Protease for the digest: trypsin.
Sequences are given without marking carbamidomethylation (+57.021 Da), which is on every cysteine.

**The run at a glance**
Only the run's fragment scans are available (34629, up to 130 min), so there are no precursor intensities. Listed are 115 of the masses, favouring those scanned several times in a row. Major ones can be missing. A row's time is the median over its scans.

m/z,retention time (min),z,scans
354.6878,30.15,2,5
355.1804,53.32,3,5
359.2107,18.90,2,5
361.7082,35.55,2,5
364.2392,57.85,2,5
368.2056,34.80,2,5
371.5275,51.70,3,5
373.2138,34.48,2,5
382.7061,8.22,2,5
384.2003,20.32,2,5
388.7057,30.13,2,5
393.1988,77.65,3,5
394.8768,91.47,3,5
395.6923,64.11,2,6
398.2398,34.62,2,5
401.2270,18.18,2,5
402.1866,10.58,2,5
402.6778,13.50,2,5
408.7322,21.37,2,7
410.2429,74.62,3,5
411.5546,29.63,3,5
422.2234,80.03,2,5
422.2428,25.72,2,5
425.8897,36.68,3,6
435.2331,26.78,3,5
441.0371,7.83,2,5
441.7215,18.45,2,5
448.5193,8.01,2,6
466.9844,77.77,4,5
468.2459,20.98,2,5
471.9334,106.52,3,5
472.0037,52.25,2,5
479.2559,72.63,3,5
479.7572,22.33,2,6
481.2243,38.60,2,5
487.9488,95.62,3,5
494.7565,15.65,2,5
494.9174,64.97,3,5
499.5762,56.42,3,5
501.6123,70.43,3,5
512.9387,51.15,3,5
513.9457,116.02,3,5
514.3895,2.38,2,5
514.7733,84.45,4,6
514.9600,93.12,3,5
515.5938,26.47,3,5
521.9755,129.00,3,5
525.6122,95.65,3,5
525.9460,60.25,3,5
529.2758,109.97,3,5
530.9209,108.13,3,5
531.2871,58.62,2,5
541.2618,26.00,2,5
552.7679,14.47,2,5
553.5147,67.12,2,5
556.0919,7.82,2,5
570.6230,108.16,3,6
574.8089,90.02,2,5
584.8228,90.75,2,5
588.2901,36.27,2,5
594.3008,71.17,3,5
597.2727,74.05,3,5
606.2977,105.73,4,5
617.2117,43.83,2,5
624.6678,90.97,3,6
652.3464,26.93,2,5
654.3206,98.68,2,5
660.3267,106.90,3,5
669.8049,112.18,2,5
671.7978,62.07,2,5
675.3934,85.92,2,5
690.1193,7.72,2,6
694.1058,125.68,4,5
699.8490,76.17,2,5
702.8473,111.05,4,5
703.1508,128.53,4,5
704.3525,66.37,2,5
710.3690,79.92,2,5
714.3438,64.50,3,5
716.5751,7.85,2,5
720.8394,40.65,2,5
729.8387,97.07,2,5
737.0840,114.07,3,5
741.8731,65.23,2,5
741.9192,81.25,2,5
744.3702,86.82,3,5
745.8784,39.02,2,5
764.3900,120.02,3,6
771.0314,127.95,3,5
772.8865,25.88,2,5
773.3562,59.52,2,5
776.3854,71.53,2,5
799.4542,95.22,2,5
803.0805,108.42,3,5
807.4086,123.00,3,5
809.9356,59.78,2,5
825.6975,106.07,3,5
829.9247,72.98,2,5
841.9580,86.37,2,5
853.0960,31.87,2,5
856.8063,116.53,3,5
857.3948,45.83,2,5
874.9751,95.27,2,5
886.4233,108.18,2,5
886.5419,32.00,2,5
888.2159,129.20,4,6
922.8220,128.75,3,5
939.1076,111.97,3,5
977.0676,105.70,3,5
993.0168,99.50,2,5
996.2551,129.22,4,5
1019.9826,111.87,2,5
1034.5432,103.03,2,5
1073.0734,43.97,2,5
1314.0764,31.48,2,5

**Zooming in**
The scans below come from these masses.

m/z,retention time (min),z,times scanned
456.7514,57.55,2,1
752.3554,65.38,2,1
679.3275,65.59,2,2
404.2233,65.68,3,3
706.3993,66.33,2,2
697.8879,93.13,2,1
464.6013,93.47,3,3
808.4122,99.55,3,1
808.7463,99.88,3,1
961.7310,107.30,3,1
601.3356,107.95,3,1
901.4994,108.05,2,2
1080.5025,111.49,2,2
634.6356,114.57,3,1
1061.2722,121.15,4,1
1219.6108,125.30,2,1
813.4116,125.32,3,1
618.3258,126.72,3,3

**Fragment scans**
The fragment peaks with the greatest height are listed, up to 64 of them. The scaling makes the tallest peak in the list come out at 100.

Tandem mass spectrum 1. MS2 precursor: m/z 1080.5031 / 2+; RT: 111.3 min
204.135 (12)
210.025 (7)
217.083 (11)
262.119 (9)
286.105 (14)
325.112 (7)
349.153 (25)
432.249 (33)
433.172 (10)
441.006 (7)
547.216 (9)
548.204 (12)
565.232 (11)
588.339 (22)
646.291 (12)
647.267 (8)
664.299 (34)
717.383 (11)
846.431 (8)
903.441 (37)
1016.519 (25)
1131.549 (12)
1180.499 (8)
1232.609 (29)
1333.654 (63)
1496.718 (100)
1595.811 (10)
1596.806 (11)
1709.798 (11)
Top hit: SESFNVYTTDLGEEGVDLGK - 0.99
Matched peaks: [(1496.718, "y14"), (1333.654, "y13"), (903.441, "y9"), (664.299, "b6"), (432.249, "y4"), (1232.609, "y12"), (349.153, "int(SFN)"), (588.339, "y6"), (286.105, "b3-18"), (646.291, "b6-18"), (548.204, "b5-17"), (1131.549, "y11"), (204.135, "y2"), (717.383, "y7"), (217.083, "b2"), (565.232, "b5"), (433.172, "b4-18"), (262.119, "int(FN)"), (547.216, "b5-18"), (846.431, "y8"), (647.267, "b6-17")]

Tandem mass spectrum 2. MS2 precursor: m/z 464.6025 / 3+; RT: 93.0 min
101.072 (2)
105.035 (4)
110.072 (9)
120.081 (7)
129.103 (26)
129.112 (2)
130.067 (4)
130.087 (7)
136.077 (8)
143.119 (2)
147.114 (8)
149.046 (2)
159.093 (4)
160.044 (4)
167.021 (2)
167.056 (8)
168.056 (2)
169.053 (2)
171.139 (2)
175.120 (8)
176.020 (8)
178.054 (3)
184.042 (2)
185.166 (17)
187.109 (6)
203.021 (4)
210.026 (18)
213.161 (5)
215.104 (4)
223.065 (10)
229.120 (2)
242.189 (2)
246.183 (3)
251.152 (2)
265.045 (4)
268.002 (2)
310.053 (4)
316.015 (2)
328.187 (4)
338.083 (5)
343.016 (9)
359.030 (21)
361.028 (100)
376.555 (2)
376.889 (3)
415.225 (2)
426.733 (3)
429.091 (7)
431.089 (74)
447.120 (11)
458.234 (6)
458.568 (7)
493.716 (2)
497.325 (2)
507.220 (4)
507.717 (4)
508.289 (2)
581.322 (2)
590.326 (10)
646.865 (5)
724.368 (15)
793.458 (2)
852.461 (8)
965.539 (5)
Top hit: VLDVLKSEGYIR - 0.99
Matched peaks: [(185.166, "a2"), (724.368, "y6"), (590.326, "y10^2+"), (852.461, "y7"), (175.120, "y1"), (136.077, "imm(Y)"), (213.161, "b2"), (646.865, "y11^2+"), (965.539, "y8"), (328.187, "b3"), (426.733, "y7^2+"), (508.289, "y4"), (581.322, "y10-18^2+")]

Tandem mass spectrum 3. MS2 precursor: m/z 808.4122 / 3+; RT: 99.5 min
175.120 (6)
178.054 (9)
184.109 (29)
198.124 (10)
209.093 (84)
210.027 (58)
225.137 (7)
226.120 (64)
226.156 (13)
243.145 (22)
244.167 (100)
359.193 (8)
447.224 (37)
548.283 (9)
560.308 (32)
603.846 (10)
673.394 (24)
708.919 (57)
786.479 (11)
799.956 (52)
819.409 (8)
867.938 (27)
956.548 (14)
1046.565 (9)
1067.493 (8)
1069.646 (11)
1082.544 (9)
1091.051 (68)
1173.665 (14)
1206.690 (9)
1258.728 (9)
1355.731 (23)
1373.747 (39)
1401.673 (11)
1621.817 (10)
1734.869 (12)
Top hit: NKPTFTPHVDDGDNVIIINADK - 0.90
Matched peaks: [(1091.051, "y20^2+"), (226.120, "b2-17"), (447.224, "y4"), (560.308, "y5"), (867.938, "y16^2+"), (673.394, "y6"), (243.145, "b2"), (1734.869, "y16"), (1401.673, "y13"), (786.479, "y7"), (1082.544, "y20-17^2+"), (819.409, "y15^2+"), (225.137, "b2-18")]
Likely co-fragmented peptide: EAPIHLSNLALVDPK (2+, m/z 808.95): y2 244.167, y3 359.193, b5 548.283, y9 956.548, b10 1046.565, y11 1206.690, b12 1258.728, b13 1373.747

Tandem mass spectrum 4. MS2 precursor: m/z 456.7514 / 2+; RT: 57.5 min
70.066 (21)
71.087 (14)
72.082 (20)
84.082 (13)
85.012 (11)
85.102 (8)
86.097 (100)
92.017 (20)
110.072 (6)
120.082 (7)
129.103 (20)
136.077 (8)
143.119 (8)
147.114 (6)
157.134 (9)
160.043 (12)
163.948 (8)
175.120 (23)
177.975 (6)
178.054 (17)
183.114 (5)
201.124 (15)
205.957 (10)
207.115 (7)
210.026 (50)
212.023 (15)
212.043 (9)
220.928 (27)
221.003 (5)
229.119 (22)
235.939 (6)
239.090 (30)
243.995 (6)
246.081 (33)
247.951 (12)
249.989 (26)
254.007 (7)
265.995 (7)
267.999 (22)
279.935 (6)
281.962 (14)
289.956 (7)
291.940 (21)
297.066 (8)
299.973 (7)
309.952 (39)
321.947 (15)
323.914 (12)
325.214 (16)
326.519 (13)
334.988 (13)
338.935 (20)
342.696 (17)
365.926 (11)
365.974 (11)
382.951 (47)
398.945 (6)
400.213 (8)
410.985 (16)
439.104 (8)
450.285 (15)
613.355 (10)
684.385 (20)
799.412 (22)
Top hit: LDAYFKR - 0.99
Matched peaks: [(86.097, "imm(L/I)"), (175.120, "y1"), (799.412, "y6"), (229.119, "b2"), (684.385, "y5"), (342.696, "y5^2+"), (450.285, "y3"), (201.124, "a2"), (84.082, "imm(K-17)"), (613.355, "y4"), (136.077, "imm(Y)"), (400.213, "y6^2+"), (120.082, "imm(F)")]

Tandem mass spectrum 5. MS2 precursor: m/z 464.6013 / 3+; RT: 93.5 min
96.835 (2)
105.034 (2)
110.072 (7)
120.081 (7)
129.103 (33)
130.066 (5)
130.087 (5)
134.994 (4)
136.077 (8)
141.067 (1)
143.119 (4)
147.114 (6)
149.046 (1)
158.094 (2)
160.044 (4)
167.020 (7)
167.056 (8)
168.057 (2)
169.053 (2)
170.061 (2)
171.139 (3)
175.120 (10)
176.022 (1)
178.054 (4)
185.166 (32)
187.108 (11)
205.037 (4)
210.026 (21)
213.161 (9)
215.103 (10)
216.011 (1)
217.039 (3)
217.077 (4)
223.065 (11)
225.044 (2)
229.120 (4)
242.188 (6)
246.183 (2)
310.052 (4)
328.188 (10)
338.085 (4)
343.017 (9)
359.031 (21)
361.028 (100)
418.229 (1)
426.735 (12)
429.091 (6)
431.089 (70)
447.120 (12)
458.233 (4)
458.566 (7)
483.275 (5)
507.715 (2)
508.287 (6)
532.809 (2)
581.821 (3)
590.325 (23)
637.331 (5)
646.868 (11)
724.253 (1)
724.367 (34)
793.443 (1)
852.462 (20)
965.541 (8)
Same precursor as scan 2 and at about the same time. Shared peaks include scan 2's y1, y4, y6, y7, y7^2+, y8, y10^2+ and y11^2+.
Top hit: VLDVLKSEGYIR - 0.99
Matched peaks: [(724.367, "y6"), (185.166, "a2"), (590.325, "y10^2+"), (852.462, "y7"), (426.735, "y7^2+"), (646.868, "y11^2+"), (328.188, "b3"), (175.120, "y1"), (213.161, "b2"), (965.541, "y8"), (136.077, "imm(Y)"), (508.287, "y4"), (483.275, "y8^2+"), (637.331, "y5"), (158.094, "y1-17"), (532.809, "y9^2+")]

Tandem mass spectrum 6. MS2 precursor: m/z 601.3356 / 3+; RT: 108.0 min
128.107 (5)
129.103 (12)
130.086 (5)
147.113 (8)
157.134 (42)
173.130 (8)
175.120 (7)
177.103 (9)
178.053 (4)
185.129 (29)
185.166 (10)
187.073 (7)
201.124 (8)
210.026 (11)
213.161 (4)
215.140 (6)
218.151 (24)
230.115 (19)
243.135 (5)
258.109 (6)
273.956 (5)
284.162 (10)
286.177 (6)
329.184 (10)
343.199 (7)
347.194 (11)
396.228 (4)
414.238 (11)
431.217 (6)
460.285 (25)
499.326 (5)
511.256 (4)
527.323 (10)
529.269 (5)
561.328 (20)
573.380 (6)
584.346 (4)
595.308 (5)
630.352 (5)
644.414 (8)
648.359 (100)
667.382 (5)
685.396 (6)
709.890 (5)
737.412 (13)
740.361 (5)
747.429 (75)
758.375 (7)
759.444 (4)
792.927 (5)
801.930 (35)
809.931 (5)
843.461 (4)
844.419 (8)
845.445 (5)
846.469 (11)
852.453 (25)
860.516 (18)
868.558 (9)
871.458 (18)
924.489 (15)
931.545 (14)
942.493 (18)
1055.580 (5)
Top hit: AITQLGTGEALVSTLEAK - 0.99
Matched peaks: [(648.359, "y6"), (747.429, "y7"), (157.134, "a2"), (185.129, "b2"), (460.285, "y4"), (218.151, "y2"), (561.328, "y5"), (230.115, "int(TQ)"), (942.493, "b10"), (871.458, "b9"), (860.516, "y8"), (924.489, "b10-18"), (931.545, "y9"), (129.103, "y1-18"), (414.238, "b4"), (347.194, "y3"), (185.166, "int(LV-28)"), (329.184, "y3-18"), (527.323, "b5"), (147.113, "y1"), (201.124, "y2-17"), (343.199, "int(ITQ)"), (187.073, "int(GE)"), (431.217, "int(STLE)"), (286.177, "b3"), (258.109, "int(GEA)"), (685.396, "b7"), (215.140, "int(IT)"), (243.135, "int(LE)"), (499.326, "a5"), (1055.580, "b11"), (667.382, "b7-18"), (630.352, "y6-18"), (130.086, "y1-17"), (213.161, "int(LV)"), (843.461, "a9"), (396.228, "b4-18"), (584.346, "b6")]
Likely co-fragmented peptide: VTEADRTAISDAITALR (3+, m/z 601.66): y1 175.120, y6 644.414, y7 759.444, b8 844.419, y8 846.469

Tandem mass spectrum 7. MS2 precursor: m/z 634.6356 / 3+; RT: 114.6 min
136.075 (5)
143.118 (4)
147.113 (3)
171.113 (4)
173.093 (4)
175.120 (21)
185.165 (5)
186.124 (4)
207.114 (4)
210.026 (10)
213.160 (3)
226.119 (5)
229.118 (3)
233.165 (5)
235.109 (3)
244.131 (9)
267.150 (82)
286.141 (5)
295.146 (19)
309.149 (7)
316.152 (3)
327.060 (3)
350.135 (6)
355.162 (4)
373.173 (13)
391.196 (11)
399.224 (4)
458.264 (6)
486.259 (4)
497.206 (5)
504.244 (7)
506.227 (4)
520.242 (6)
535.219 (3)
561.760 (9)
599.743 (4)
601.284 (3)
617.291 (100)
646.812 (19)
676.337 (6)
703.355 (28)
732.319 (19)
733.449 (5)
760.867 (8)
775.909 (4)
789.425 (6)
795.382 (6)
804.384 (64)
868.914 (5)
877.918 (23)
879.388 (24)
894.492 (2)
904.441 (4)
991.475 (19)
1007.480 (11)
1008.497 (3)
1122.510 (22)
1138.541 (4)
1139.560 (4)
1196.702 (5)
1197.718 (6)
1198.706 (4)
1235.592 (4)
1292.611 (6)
Top hit: FFSDLGIDKFDPETDR - 0.99
Matched peaks: [(617.291, "y5"), (267.150, "a2"), (804.384, "y14^2+"), (703.355, "y12^2+"), (879.388, "y7"), (877.918, "y15^2+"), (1122.510, "y9"), (175.120, "y1"), (646.812, "y11^2+"), (732.319, "y6"), (295.146, "b2"), (373.173, "int(SDLG)"), (391.196, "y3"), (1007.480, "y8"), (244.131, "int(DK)"), (561.760, "y9^2+"), (760.867, "y13^2+"), (504.244, "y8^2+"), (309.149, "y5^2+"), (350.135, "int(FSD)"), (1292.611, "y11"), (795.382, "y14-18^2+"), (520.242, "y4"), (286.141, "int(DLG)"), (868.914, "y15-18^2+"), (497.206, "b4"), (207.114, "int(FS-28)"), (506.227, "int(DKFD)"), (171.113, "int(LG)"), (399.224, "int(DLGI)"), (1235.592, "y10"), (143.118, "int(LG-28)"), (235.109, "int(FS)"), (316.152, "int(SDL)"), (229.118, "int(DL)")]

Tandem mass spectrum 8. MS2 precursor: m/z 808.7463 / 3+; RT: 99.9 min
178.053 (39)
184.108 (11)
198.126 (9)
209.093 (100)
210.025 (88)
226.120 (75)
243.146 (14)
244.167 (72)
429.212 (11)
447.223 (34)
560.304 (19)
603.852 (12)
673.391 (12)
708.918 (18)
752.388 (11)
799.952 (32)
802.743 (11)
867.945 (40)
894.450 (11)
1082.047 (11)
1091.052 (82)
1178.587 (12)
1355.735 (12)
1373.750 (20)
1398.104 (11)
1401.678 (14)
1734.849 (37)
Top hit: NKPTFTPHVDDGDNVIIINADK isolated at M+1 - 0.90
Matched peaks: [(1091.052, "y20^2+"), (226.120, "b2-17"), (867.945, "y16^2+"), (1734.849, "y16"), (447.223, "y4"), (560.304, "y5"), (243.146, "b2"), (1401.678, "y13"), (673.391, "y6"), (429.212, "y4-18"), (802.743, "parent-17^3+"), (1082.047, "y20-18^2+")]

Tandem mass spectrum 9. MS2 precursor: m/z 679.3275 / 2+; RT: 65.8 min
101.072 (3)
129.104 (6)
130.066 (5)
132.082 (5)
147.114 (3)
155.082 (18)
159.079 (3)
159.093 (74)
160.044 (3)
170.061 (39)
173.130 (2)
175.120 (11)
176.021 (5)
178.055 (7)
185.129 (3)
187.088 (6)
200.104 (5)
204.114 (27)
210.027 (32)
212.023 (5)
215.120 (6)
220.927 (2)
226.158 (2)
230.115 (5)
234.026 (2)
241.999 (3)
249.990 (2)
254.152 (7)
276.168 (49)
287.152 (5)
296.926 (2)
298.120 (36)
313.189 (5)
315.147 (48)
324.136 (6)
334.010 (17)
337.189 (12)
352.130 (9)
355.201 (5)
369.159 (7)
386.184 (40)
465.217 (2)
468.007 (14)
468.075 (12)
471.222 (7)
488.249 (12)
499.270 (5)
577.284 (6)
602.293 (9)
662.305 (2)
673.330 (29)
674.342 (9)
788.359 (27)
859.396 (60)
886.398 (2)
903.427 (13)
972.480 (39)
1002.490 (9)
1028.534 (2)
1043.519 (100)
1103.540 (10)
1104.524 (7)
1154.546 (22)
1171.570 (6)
Top hit: WQAIADANPDTR - 0.99
Matched peaks: [(1043.519, "y10"), (159.093, "imm(W)"), (859.396, "y8"), (276.168, "y2"), (315.147, "b2"), (386.184, "b3"), (972.480, "y9"), (298.120, "b2-17"), (673.330, "y6"), (788.359, "y7"), (1154.546, "y11-17"), (488.249, "y4"), (175.120, "y1"), (602.293, "y5"), (369.159, "b3-17"), (471.222, "y4-17"), (1171.570, "y11"), (577.284, "y11-18^2+"), (499.270, "b4"), (287.152, "a2"), (200.104, "int(QA)"), (313.189, "int(QAI)"), (101.072, "imm(Q)"), (185.129, "int(AI)")]

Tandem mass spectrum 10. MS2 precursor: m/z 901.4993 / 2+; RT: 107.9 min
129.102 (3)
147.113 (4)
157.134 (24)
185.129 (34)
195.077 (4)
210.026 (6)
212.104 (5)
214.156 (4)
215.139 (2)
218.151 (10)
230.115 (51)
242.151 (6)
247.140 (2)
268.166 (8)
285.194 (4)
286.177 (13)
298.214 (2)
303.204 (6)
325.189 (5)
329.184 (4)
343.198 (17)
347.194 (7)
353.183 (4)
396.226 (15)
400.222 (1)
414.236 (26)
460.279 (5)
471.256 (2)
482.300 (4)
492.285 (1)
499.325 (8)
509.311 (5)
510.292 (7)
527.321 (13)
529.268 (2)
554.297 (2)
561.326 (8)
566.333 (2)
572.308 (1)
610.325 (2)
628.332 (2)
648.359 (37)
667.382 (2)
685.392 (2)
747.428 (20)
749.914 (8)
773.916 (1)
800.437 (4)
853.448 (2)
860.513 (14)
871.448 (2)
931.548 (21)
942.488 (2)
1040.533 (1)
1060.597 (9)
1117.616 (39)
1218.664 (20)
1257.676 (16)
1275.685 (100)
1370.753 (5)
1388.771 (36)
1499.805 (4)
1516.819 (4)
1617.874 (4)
Same neutral mass as scan 6, in a different charge state and at about the same time. The peaks in common include that scan's y2, y3, y4, y5, y6, y7, y8 and y9.
Top hit: AITQLGTGEALVSTLEAK - 0.99
Matched peaks: [(1275.685, "y13"), (230.115, "int(TQ)"), (1117.616, "y11"), (648.359, "y6"), (1388.771, "y14"), (185.129, "b2"), (414.236, "b4"), (157.134, "a2"), (931.548, "y9"), (1218.664, "y12"), (747.428, "y7"), (343.198, "int(ITQ)"), (1257.676, "y13-18"), (396.226, "b4-18"), (860.513, "y8"), (527.321, "b5"), (286.177, "b3"), (218.151, "y2"), (1060.597, "y10"), (499.325, "a5"), (268.166, "b3-18"), (561.326, "y5"), (749.914, "y15-18^2+"), (347.194, "y3"), (510.292, "b5-17"), (242.151, "int(QL)"), (212.104, "int(TQ-18)"), (460.279, "y4"), (325.189, "int(ITQ-18)"), (509.311, "b5-18"), (1370.753, "y14-18"), (1516.819, "y15"), (214.156, "int(QL-28)"), (329.184, "y3-18"), (800.437, "y16-18^2+"), (1499.805, "y15-17"), (147.113, "y1"), (1617.874, "y16"), (129.102, "y1-18"), (685.392, "b7"), (667.382, "b7-18"), (853.448, "b9-18"), (566.333, "b6-18"), (942.488, "b10"), (215.139, "int(IT)"), (871.448, "b9"), (400.222, "int(TQLG)")]

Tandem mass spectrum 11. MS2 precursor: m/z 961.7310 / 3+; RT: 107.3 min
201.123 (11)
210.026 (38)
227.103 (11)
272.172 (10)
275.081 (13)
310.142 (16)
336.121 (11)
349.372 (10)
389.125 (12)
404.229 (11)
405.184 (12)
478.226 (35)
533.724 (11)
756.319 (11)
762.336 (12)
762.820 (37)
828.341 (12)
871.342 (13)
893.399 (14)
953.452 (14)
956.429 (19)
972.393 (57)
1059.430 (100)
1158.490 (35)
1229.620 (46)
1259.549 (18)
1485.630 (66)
Top hit: EAGYESIM[+15.9949]INCNPETVSTDYDTSDR - 0.90
Matched peaks: [(1059.430, "y9"), (1485.630, "y13"), (972.393, "y8"), (1158.490, "y10"), (478.226, "y4"), (1259.549, "y11"), (275.081, "int(NC)"), (871.342, "y7"), (389.125, "int(NCN)"), (201.123, "int(SI)"), (756.319, "y6"), (227.103, "int(PE)")]

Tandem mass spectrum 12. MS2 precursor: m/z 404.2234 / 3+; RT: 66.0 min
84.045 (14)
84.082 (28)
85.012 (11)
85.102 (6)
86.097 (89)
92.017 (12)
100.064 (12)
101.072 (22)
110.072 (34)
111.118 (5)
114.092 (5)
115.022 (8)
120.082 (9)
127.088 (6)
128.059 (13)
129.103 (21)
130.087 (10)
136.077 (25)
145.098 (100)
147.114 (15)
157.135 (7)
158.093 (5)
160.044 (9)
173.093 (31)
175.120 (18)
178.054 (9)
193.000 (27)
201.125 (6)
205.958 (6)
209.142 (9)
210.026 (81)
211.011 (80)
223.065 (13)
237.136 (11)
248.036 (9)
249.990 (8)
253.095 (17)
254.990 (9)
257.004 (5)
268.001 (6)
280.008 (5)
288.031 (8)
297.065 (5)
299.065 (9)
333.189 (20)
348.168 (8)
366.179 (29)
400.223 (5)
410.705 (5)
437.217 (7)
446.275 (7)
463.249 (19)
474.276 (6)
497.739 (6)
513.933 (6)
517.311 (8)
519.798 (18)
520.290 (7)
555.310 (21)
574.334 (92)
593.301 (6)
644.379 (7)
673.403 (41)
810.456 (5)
Top hit: TALDHVGAITGR - 0.99
Matched peaks: [(145.098, "a2"), (574.334, "y6"), (86.097, "imm(L/I)"), (673.403, "y7"), (110.072, "imm(H)"), (173.093, "b2"), (366.179, "int(LDH)"), (555.310, "y11^2+"), (333.189, "y3"), (463.249, "y9^2+"), (175.120, "y1"), (253.095, "int(DH)"), (237.136, "int(HV)"), (209.142, "int(HV-28)"), (517.311, "y5"), (446.275, "y4"), (437.217, "int(ALDH)"), (810.456, "y8"), (158.093, "y1-17")]

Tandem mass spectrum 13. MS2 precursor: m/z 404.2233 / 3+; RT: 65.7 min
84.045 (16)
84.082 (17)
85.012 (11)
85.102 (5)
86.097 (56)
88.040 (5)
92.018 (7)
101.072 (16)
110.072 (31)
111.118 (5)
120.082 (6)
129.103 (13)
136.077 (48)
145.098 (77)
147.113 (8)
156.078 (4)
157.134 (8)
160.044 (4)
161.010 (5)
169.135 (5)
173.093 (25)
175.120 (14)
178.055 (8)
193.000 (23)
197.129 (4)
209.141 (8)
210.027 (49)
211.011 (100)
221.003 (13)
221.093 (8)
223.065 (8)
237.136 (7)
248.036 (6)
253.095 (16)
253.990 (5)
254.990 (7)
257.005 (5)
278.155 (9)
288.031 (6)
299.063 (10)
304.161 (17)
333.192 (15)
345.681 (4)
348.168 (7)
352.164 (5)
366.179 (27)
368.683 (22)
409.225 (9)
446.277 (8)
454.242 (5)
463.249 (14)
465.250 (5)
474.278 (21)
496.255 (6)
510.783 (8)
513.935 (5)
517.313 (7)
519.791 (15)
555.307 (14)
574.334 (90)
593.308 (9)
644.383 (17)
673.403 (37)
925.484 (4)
The same precursor as scan 12 and at about the same time. Recurring here: that scan's y1, y3, y4, y5, y6, y7, y9^2+ and y11^2+.
Top hit: TALDHVGAITGR - 0.99
Matched peaks: [(574.334, "y6"), (145.098, "a2"), (86.097, "imm(L/I)"), (673.403, "y7"), (110.072, "imm(H)"), (366.179, "int(LDH)"), (173.093, "b2"), (253.095, "int(DH)"), (519.791, "y10^2+"), (333.192, "y3"), (175.120, "y1"), (555.307, "y11^2+"), (463.249, "y9^2+"), (510.783, "y10-18^2+"), (446.277, "y4"), (209.141, "int(HV-28)"), (517.313, "y5"), (237.136, "int(HV)"), (88.040, "imm(D)"), (352.164, "int(DHV)"), (454.242, "y9-18^2+"), (465.250, "int(LDHV)"), (925.484, "y9")]

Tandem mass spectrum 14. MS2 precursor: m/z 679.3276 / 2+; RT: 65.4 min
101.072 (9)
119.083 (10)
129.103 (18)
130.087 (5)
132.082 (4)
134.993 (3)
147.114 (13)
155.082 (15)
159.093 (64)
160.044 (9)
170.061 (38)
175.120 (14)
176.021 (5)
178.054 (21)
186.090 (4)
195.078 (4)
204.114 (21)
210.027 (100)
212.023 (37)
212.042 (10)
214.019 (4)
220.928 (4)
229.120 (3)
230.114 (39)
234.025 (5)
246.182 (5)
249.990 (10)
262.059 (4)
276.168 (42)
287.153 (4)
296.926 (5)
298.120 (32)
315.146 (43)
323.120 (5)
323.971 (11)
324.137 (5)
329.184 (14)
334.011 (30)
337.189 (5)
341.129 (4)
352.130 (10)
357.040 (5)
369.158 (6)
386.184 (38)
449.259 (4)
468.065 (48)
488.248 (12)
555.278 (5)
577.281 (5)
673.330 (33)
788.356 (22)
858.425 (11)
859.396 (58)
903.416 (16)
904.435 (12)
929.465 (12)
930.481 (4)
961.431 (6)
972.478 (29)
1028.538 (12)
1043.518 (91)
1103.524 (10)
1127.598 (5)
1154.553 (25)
The same precursor as scan 9 and at about the same time. The peaks in common include scan 9's y1, y2, y4, y6, y7, y8, y9 and y10.
Top hit: WQAIADANPDTR - 0.99
Matched peaks: [(1043.518, "y10"), (159.093, "imm(W)"), (859.396, "y8"), (315.146, "b2"), (276.168, "y2"), (386.184, "b3"), (673.330, "y6"), (298.120, "b2-17"), (972.478, "y9"), (1154.553, "y11-17"), (788.356, "y7"), (175.120, "y1"), (488.248, "y4"), (101.072, "imm(Q)"), (369.158, "b3-17"), (577.281, "y11-18^2+"), (287.153, "a2"), (186.090, "int(AN)")]

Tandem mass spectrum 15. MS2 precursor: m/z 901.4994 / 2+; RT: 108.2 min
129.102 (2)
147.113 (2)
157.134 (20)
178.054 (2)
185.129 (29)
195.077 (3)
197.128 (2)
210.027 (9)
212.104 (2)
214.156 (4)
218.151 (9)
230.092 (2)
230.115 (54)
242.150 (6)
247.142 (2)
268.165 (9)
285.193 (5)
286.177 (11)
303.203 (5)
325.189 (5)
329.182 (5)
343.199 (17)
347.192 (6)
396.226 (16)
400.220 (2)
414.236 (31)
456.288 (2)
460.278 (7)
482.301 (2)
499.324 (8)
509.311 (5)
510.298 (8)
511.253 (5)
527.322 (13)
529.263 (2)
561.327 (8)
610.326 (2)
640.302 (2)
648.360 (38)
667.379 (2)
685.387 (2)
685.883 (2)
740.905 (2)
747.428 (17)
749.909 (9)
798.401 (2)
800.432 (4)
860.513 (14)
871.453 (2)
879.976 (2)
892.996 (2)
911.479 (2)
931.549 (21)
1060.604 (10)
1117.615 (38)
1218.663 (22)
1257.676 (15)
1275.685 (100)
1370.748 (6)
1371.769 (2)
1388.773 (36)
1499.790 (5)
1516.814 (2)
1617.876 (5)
Same precursor as scan 10 and at about the same time. Recurring here: that scan's y7, y8, y9, y11, y12, y13, y14 and y16.
Top hit: AITQLGTGEALVSTLEAK - 0.99
Matched peaks: [(1275.685, "y13"), (230.115, "int(TQ)"), (1117.615, "y11"), (648.360, "y6"), (1388.773, "y14"), (414.236, "b4"), (185.129, "b2"), (1218.663, "y12"), (931.549, "y9"), (157.134, "a2"), (343.199, "int(ITQ)"), (747.428, "y7"), (396.226, "b4-18"), (1257.676, "y13-18"), (860.513, "y8"), (527.322, "b5"), (286.177, "b3"), (218.151, "y2"), (749.909, "y15-18^2+"), (268.165, "b3-18"), (499.324, "a5"), (510.298, "b5-17"), (561.327, "y5"), (460.278, "y4"), (242.150, "int(QL)"), (347.192, "y3"), (1370.748, "y14-18"), (329.182, "y3-18"), (1617.876, "y16"), (509.311, "b5-18"), (325.189, "int(ITQ-18)"), (1499.790, "y15-17"), (800.432, "y16-18^2+"), (214.156, "int(QL-28)"), (212.104, "int(TQ-18)"), (147.113, "y1"), (667.379, "b7-18"), (685.883, "y14-18^2+"), (892.996, "parent-17^2+"), (400.220, "int(TQLG)"), (685.387, "b7"), (871.453, "b9"), (129.102, "y1-18")]

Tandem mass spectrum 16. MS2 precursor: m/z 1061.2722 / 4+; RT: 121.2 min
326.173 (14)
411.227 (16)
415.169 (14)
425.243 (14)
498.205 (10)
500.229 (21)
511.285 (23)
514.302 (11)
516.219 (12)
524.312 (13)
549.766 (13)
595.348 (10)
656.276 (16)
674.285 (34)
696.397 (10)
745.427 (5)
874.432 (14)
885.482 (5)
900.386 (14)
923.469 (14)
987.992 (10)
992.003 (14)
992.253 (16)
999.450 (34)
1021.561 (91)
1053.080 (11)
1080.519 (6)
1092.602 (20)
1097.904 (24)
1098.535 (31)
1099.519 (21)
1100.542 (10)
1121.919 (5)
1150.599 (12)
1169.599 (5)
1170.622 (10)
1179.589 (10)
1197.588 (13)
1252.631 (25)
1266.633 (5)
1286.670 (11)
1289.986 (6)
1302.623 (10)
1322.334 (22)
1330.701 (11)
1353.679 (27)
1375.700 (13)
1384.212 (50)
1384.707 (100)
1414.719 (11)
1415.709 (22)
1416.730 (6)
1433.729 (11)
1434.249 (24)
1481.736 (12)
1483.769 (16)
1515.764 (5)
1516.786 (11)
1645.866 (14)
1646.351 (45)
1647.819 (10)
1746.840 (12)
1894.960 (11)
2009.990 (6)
Top hit: FMPADMTSAPEVVVPEEFKKN[+0.9840]GEILQTCAPEVTALYTK - 0.60
Matched peaks: [(1384.707, "y24^2+ isotope"), (1021.561, "y9"), (1384.212, "y24^2+"), (1353.679, "y12"), (1252.631, "y11"), (511.285, "y9^2+"), (1092.602, "y10"), (411.227, "y3"), (326.173, "int(PEV)"), (1645.866, "y29^2+"), (415.169, "int(MPAD)"), (425.243, "int(PEVV)"), (524.312, "y4"), (1375.700, "y24-17^2+"), (1481.736, "y13"), (516.219, "int(PADMT)"), (1433.729, "y25^2+"), (696.397, "y6"), (595.348, "y5")]

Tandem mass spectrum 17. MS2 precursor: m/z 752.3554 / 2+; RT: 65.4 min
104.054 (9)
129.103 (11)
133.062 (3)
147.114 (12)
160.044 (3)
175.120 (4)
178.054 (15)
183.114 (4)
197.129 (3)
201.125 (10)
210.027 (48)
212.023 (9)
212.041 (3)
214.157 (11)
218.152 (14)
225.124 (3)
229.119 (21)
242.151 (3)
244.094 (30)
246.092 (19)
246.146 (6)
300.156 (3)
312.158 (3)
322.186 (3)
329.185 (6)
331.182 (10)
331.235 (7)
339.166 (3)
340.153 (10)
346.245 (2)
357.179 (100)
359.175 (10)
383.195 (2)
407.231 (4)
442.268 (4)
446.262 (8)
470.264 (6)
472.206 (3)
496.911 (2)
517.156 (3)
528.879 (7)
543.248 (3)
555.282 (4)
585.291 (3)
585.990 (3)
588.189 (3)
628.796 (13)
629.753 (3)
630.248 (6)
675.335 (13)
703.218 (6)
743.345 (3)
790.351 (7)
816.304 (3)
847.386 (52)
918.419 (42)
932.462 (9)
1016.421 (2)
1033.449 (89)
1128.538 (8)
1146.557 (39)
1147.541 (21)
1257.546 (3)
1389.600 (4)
Top hit: IDQIDAGDNDDIAK isolated at M+1 - 0.99
Matched peaks: [(357.179, "b3"), (1033.449, "y10"), (847.386, "y8"), (918.419, "y9"), (244.094, "int(DQ)"), (229.119, "b2"), (218.152, "y2"), (675.335, "y6"), (628.796, "y12-18^2+"), (147.114, "y1"), (214.157, "int(QI-28)"), (129.103, "y1-18"), (201.125, "a2"), (340.153, "b3-17"), (446.262, "y4"), (331.235, "y3"), (329.185, "a3"), (470.264, "b4"), (442.268, "a4"), (743.345, "parent-17^2+"), (242.151, "int(QI)"), (472.206, "int(DQID)"), (339.166, "b3-18"), (300.156, "int(IDA)"), (585.291, "b5"), (1016.421, "y10-17")]

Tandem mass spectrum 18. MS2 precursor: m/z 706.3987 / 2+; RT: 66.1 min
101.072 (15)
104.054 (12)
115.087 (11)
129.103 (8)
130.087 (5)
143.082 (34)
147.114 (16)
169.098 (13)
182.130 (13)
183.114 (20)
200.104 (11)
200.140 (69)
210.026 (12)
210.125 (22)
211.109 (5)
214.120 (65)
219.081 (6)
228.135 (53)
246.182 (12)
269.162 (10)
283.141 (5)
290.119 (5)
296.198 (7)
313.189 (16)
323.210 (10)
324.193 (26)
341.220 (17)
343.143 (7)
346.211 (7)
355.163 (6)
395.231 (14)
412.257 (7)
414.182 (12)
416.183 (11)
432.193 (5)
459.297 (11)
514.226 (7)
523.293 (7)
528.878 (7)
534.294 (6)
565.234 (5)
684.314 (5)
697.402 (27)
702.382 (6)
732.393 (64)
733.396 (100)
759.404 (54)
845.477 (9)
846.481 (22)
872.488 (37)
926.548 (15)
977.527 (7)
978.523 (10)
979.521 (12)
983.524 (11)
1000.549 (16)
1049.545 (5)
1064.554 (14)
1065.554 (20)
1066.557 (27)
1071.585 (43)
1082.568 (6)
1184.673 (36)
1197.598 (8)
Top hit: QVIAQIGNENVVK - 0.99
Matched peaks: [(200.140, "a2"), (214.120, "int(NV)"), (759.404, "y7"), (228.135, "b2"), (1071.585, "y10"), (872.488, "y8"), (1184.673, "y11"), (697.402, "parent-18^2+"), (324.193, "b3-17"), (210.125, "b2-18"), (341.220, "b3"), (1000.549, "y9"), (147.114, "y1"), (313.189, "int(IAQ)"), (101.072, "a1"), (395.231, "b4-17"), (246.182, "y2"), (983.524, "y9-17"), (200.104, "int(AQ)"), (459.297, "y4"), (323.210, "b3-18"), (129.103, "y1-18"), (523.293, "b5-17"), (412.257, "b4"), (702.382, "y6"), (1049.545, "b10-18"), (211.109, "b2-17"), (130.087, "y1-17")]

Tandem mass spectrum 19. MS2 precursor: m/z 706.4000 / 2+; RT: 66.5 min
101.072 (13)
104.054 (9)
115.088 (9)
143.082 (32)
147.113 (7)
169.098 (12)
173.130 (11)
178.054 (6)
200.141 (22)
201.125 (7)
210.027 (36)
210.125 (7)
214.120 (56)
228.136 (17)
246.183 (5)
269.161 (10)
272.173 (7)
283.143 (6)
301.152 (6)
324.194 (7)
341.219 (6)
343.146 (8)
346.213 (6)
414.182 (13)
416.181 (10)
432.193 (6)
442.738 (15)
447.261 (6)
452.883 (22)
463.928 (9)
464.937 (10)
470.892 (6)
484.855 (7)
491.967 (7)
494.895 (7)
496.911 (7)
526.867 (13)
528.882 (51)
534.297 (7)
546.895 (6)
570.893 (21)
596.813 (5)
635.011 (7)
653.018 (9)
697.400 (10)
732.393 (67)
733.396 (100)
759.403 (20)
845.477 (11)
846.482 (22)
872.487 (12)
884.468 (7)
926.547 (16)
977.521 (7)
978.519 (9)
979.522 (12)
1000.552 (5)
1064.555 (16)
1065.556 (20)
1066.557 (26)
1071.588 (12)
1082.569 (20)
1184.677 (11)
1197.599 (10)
The same precursor as scan 18 and at about the same time. Shared peaks include that scan's b3, y1, y2, y7, y8, y9, y10 and y11.
Top hit: QVIAQIGNENVVK - 0.99
Matched peaks: [(200.141, "a2"), (759.403, "y7"), (228.136, "b2"), (101.072, "a1"), (1071.588, "y10"), (872.487, "y8"), (1184.677, "y11"), (697.400, "parent-18^2+"), (324.194, "b3-17"), (210.125, "b2-18"), (147.113, "y1"), (341.219, "b3"), (1000.552, "y9"), (246.183, "y2")]

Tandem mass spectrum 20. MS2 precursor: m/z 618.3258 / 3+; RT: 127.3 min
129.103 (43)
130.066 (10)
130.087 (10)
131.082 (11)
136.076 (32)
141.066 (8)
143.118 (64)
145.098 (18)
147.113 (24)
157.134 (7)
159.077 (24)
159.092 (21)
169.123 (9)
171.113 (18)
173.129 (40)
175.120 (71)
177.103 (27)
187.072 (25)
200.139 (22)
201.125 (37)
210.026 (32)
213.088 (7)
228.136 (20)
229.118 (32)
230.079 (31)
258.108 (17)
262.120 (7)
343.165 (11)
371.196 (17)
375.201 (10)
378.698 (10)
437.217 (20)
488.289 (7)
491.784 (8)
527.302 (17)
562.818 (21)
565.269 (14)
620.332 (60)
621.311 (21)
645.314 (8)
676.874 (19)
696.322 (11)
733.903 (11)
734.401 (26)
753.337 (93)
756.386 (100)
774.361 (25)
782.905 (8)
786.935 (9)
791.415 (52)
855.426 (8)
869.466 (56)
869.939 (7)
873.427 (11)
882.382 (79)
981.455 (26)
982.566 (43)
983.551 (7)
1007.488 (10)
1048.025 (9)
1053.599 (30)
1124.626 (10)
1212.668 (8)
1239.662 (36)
Top hit: ASIDNIDAALIHMLAER - 0.99
Matched peaks: [(756.386, "y6"), (175.120, "y1"), (620.332, "y11^2+"), (869.466, "y7"), (791.415, "y14^2+"), (982.566, "y8"), (1239.662, "y11"), (1053.599, "y9"), (159.077, "b2"), (562.818, "y10^2+"), (676.874, "y12^2+"), (527.302, "y9^2+"), (258.108, "int(DAA)"), (371.196, "int(IDAA)"), (131.082, "a2"), (733.903, "y13^2+"), (343.165, "int(IDN)"), (1124.626, "y10"), (378.698, "y6^2+"), (375.201, "y3"), (491.784, "y8^2+"), (141.066, "b2-18"), (782.905, "y14-17^2+"), (488.289, "y4")]
Likely co-fragmented peptide: TAETELEVVEGMQFDR (3+, m/z 618.62): y3 437.217, b6 645.314, y5 696.322, y6 753.337, b7 774.361, b8 873.427, y7 882.382, y8 981.455

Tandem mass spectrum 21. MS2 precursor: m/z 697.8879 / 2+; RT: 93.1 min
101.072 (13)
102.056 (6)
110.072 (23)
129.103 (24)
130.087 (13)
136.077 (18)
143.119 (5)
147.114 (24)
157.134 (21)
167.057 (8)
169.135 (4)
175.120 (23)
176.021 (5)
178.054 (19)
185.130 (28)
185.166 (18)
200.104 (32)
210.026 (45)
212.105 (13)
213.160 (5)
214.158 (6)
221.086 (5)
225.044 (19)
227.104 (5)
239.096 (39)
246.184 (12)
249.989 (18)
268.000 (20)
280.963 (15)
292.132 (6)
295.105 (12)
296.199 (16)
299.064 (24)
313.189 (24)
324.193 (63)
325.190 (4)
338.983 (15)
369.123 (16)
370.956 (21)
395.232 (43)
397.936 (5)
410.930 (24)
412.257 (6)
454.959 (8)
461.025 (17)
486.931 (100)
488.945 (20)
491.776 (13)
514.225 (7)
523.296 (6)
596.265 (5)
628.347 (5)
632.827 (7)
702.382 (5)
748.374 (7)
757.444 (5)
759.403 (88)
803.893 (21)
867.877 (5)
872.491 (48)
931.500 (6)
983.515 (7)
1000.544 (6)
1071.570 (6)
Against scan 18, this peptide measures about 17.02 Da lighter. Shared peaks include scan 18's y1, y2, y6, y7, y8 and y9. Shifted by that mass: that scan's b3 to 324.193, b4 to 395.232.
Top hit: [-17.0265]-QVIAQIGNENVVK - 0.99
Matched peaks: [(759.403, "y7"), (324.193, "b3"), (872.491, "y8"), (395.232, "b4"), (129.103, "y1-18"), (313.189, "int(IAQ)"), (147.114, "y1"), (296.199, "a3"), (130.087, "y1-17"), (101.072, "imm(Q)"), (491.776, "y9-18^2+"), (246.184, "y2"), (983.515, "y9-17"), (412.257, "int(VIAQ)"), (1000.544, "y9"), (102.056, "imm(E)"), (523.296, "b5"), (702.382, "y6")]

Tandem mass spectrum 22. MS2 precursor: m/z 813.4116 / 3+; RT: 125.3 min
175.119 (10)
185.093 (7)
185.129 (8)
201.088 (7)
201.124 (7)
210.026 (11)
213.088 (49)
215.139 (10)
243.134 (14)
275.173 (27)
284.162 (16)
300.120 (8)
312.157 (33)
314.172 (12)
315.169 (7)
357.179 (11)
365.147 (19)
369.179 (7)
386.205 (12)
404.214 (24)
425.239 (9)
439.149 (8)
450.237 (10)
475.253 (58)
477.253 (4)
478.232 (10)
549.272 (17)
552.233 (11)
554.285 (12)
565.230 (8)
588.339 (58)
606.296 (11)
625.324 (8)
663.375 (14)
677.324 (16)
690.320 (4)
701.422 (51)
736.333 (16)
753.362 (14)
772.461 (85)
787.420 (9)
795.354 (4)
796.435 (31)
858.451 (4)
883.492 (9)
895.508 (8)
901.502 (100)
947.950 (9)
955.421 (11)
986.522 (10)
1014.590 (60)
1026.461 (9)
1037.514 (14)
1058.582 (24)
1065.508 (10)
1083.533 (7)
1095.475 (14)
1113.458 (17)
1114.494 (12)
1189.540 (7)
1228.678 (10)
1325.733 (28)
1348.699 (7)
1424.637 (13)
Top hit: YSNLAGFSDASPDVLEAILAEGAK - 0.99
Matched peaks: [(901.502, "y9"), (772.461, "y8"), (1014.590, "y10"), (588.339, "y6"), (475.253, "y5"), (701.422, "y7"), (213.088, "int(PD)"), (312.157, "int(PDV)"), (1325.733, "y13"), (275.173, "y3"), (404.214, "y4"), (365.147, "b3"), (549.272, "b5"), (736.333, "b7-17"), (663.375, "y13^2+"), (753.362, "b7"), (1095.475, "b11-18"), (243.134, "int(LE)"), (1424.637, "b14"), (554.285, "int(PDVLE)"), (386.205, "y4-18"), (314.172, "int(LEA)"), (606.296, "b6"), (955.421, "b9"), (450.237, "a4"), (215.139, "int(LE-28)"), (1228.678, "y12"), (478.232, "b4"), (425.239, "int(PDVL)"), (1026.461, "b10"), (883.492, "y9-18"), (625.324, "int(PDVLEA)"), (300.120, "int(SPD)"), (185.129, "int(LA)"), (315.169, "int(SNL)"), (201.124, "y2-17"), (201.088, "int(EA)"), (185.093, "int(SP)")]

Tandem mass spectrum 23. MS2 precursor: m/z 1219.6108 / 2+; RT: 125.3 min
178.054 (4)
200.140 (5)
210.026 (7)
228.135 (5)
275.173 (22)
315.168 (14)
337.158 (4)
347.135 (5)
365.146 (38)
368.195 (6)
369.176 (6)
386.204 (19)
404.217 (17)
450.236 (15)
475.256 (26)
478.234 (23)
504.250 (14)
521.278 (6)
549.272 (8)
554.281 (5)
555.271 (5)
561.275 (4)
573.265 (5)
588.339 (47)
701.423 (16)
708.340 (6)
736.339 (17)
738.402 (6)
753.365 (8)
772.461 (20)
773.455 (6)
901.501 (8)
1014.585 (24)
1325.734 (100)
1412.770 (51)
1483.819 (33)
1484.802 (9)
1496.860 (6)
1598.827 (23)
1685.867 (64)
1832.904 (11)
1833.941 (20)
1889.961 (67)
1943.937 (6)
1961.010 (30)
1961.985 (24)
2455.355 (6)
The same neutral mass as scan 22, in a different charge state and at about the same time. The peaks in common include scan 22's y4, y5, y6, y7, y8, y9, y10 and y13.
Top hit: YSNLAGFSDASPDVLEAILAEGAK - 0.99
Matched peaks: [(1325.734, "y13"), (1889.961, "y19"), (1685.867, "y17"), (1412.770, "y14"), (588.339, "y6"), (365.146, "b3"), (1483.819, "y15"), (1961.010, "y20"), (475.256, "y5"), (1014.585, "y10"), (478.234, "b4"), (1598.827, "y16"), (275.173, "y3"), (772.461, "y8"), (386.204, "y4-18"), (404.217, "y4"), (736.339, "b7-17"), (701.423, "y7"), (450.236, "a4"), (315.168, "int(SNL)"), (1832.904, "y18"), (901.501, "y9"), (549.272, "b5"), (753.365, "b7"), (521.278, "a5"), (1943.937, "y20-17"), (347.135, "b3-18"), (200.140, "y2-18"), (228.135, "int(NL)"), (337.158, "a3")]

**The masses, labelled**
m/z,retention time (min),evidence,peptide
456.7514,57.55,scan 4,LDAYFKR
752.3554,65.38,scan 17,IDQIDAGDNDDIAK isolated at M+1
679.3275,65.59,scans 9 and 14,WQAIADANPDTR
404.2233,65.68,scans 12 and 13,TALDHVGAITGR
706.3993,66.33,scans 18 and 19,QVIAQIGNENVVK
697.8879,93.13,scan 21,[-17.0265]-QVIAQIGNENVVK
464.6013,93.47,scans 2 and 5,VLDVLKSEGYIR
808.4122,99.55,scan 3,NKPTFTPHVDDGDNVIIINADK
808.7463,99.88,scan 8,NKPTFTPHVDDGDNVIIINADK isolated at M+1
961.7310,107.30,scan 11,EAGYESIM[+15.9949]INCNPETVSTDYDTSDR
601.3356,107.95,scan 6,AITQLGTGEALVSTLEAK
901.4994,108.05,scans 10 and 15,AITQLGTGEALVSTLEAK
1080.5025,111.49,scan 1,SESFNVYTTDLGEEGVDLGK
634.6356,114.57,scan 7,FFSDLGIDKFDPETDR
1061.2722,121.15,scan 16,FMPADMTSAPEVVVPEEFKKN[+0.9840]GEILQTCAPEVTALYTK (uncertain)
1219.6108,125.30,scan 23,YSNLAGFSDASPDVLEAILAEGAK
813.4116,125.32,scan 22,YSNLAGFSDASPDVLEAILAEGAK
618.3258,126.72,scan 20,ASIDNIDAALIHMLAER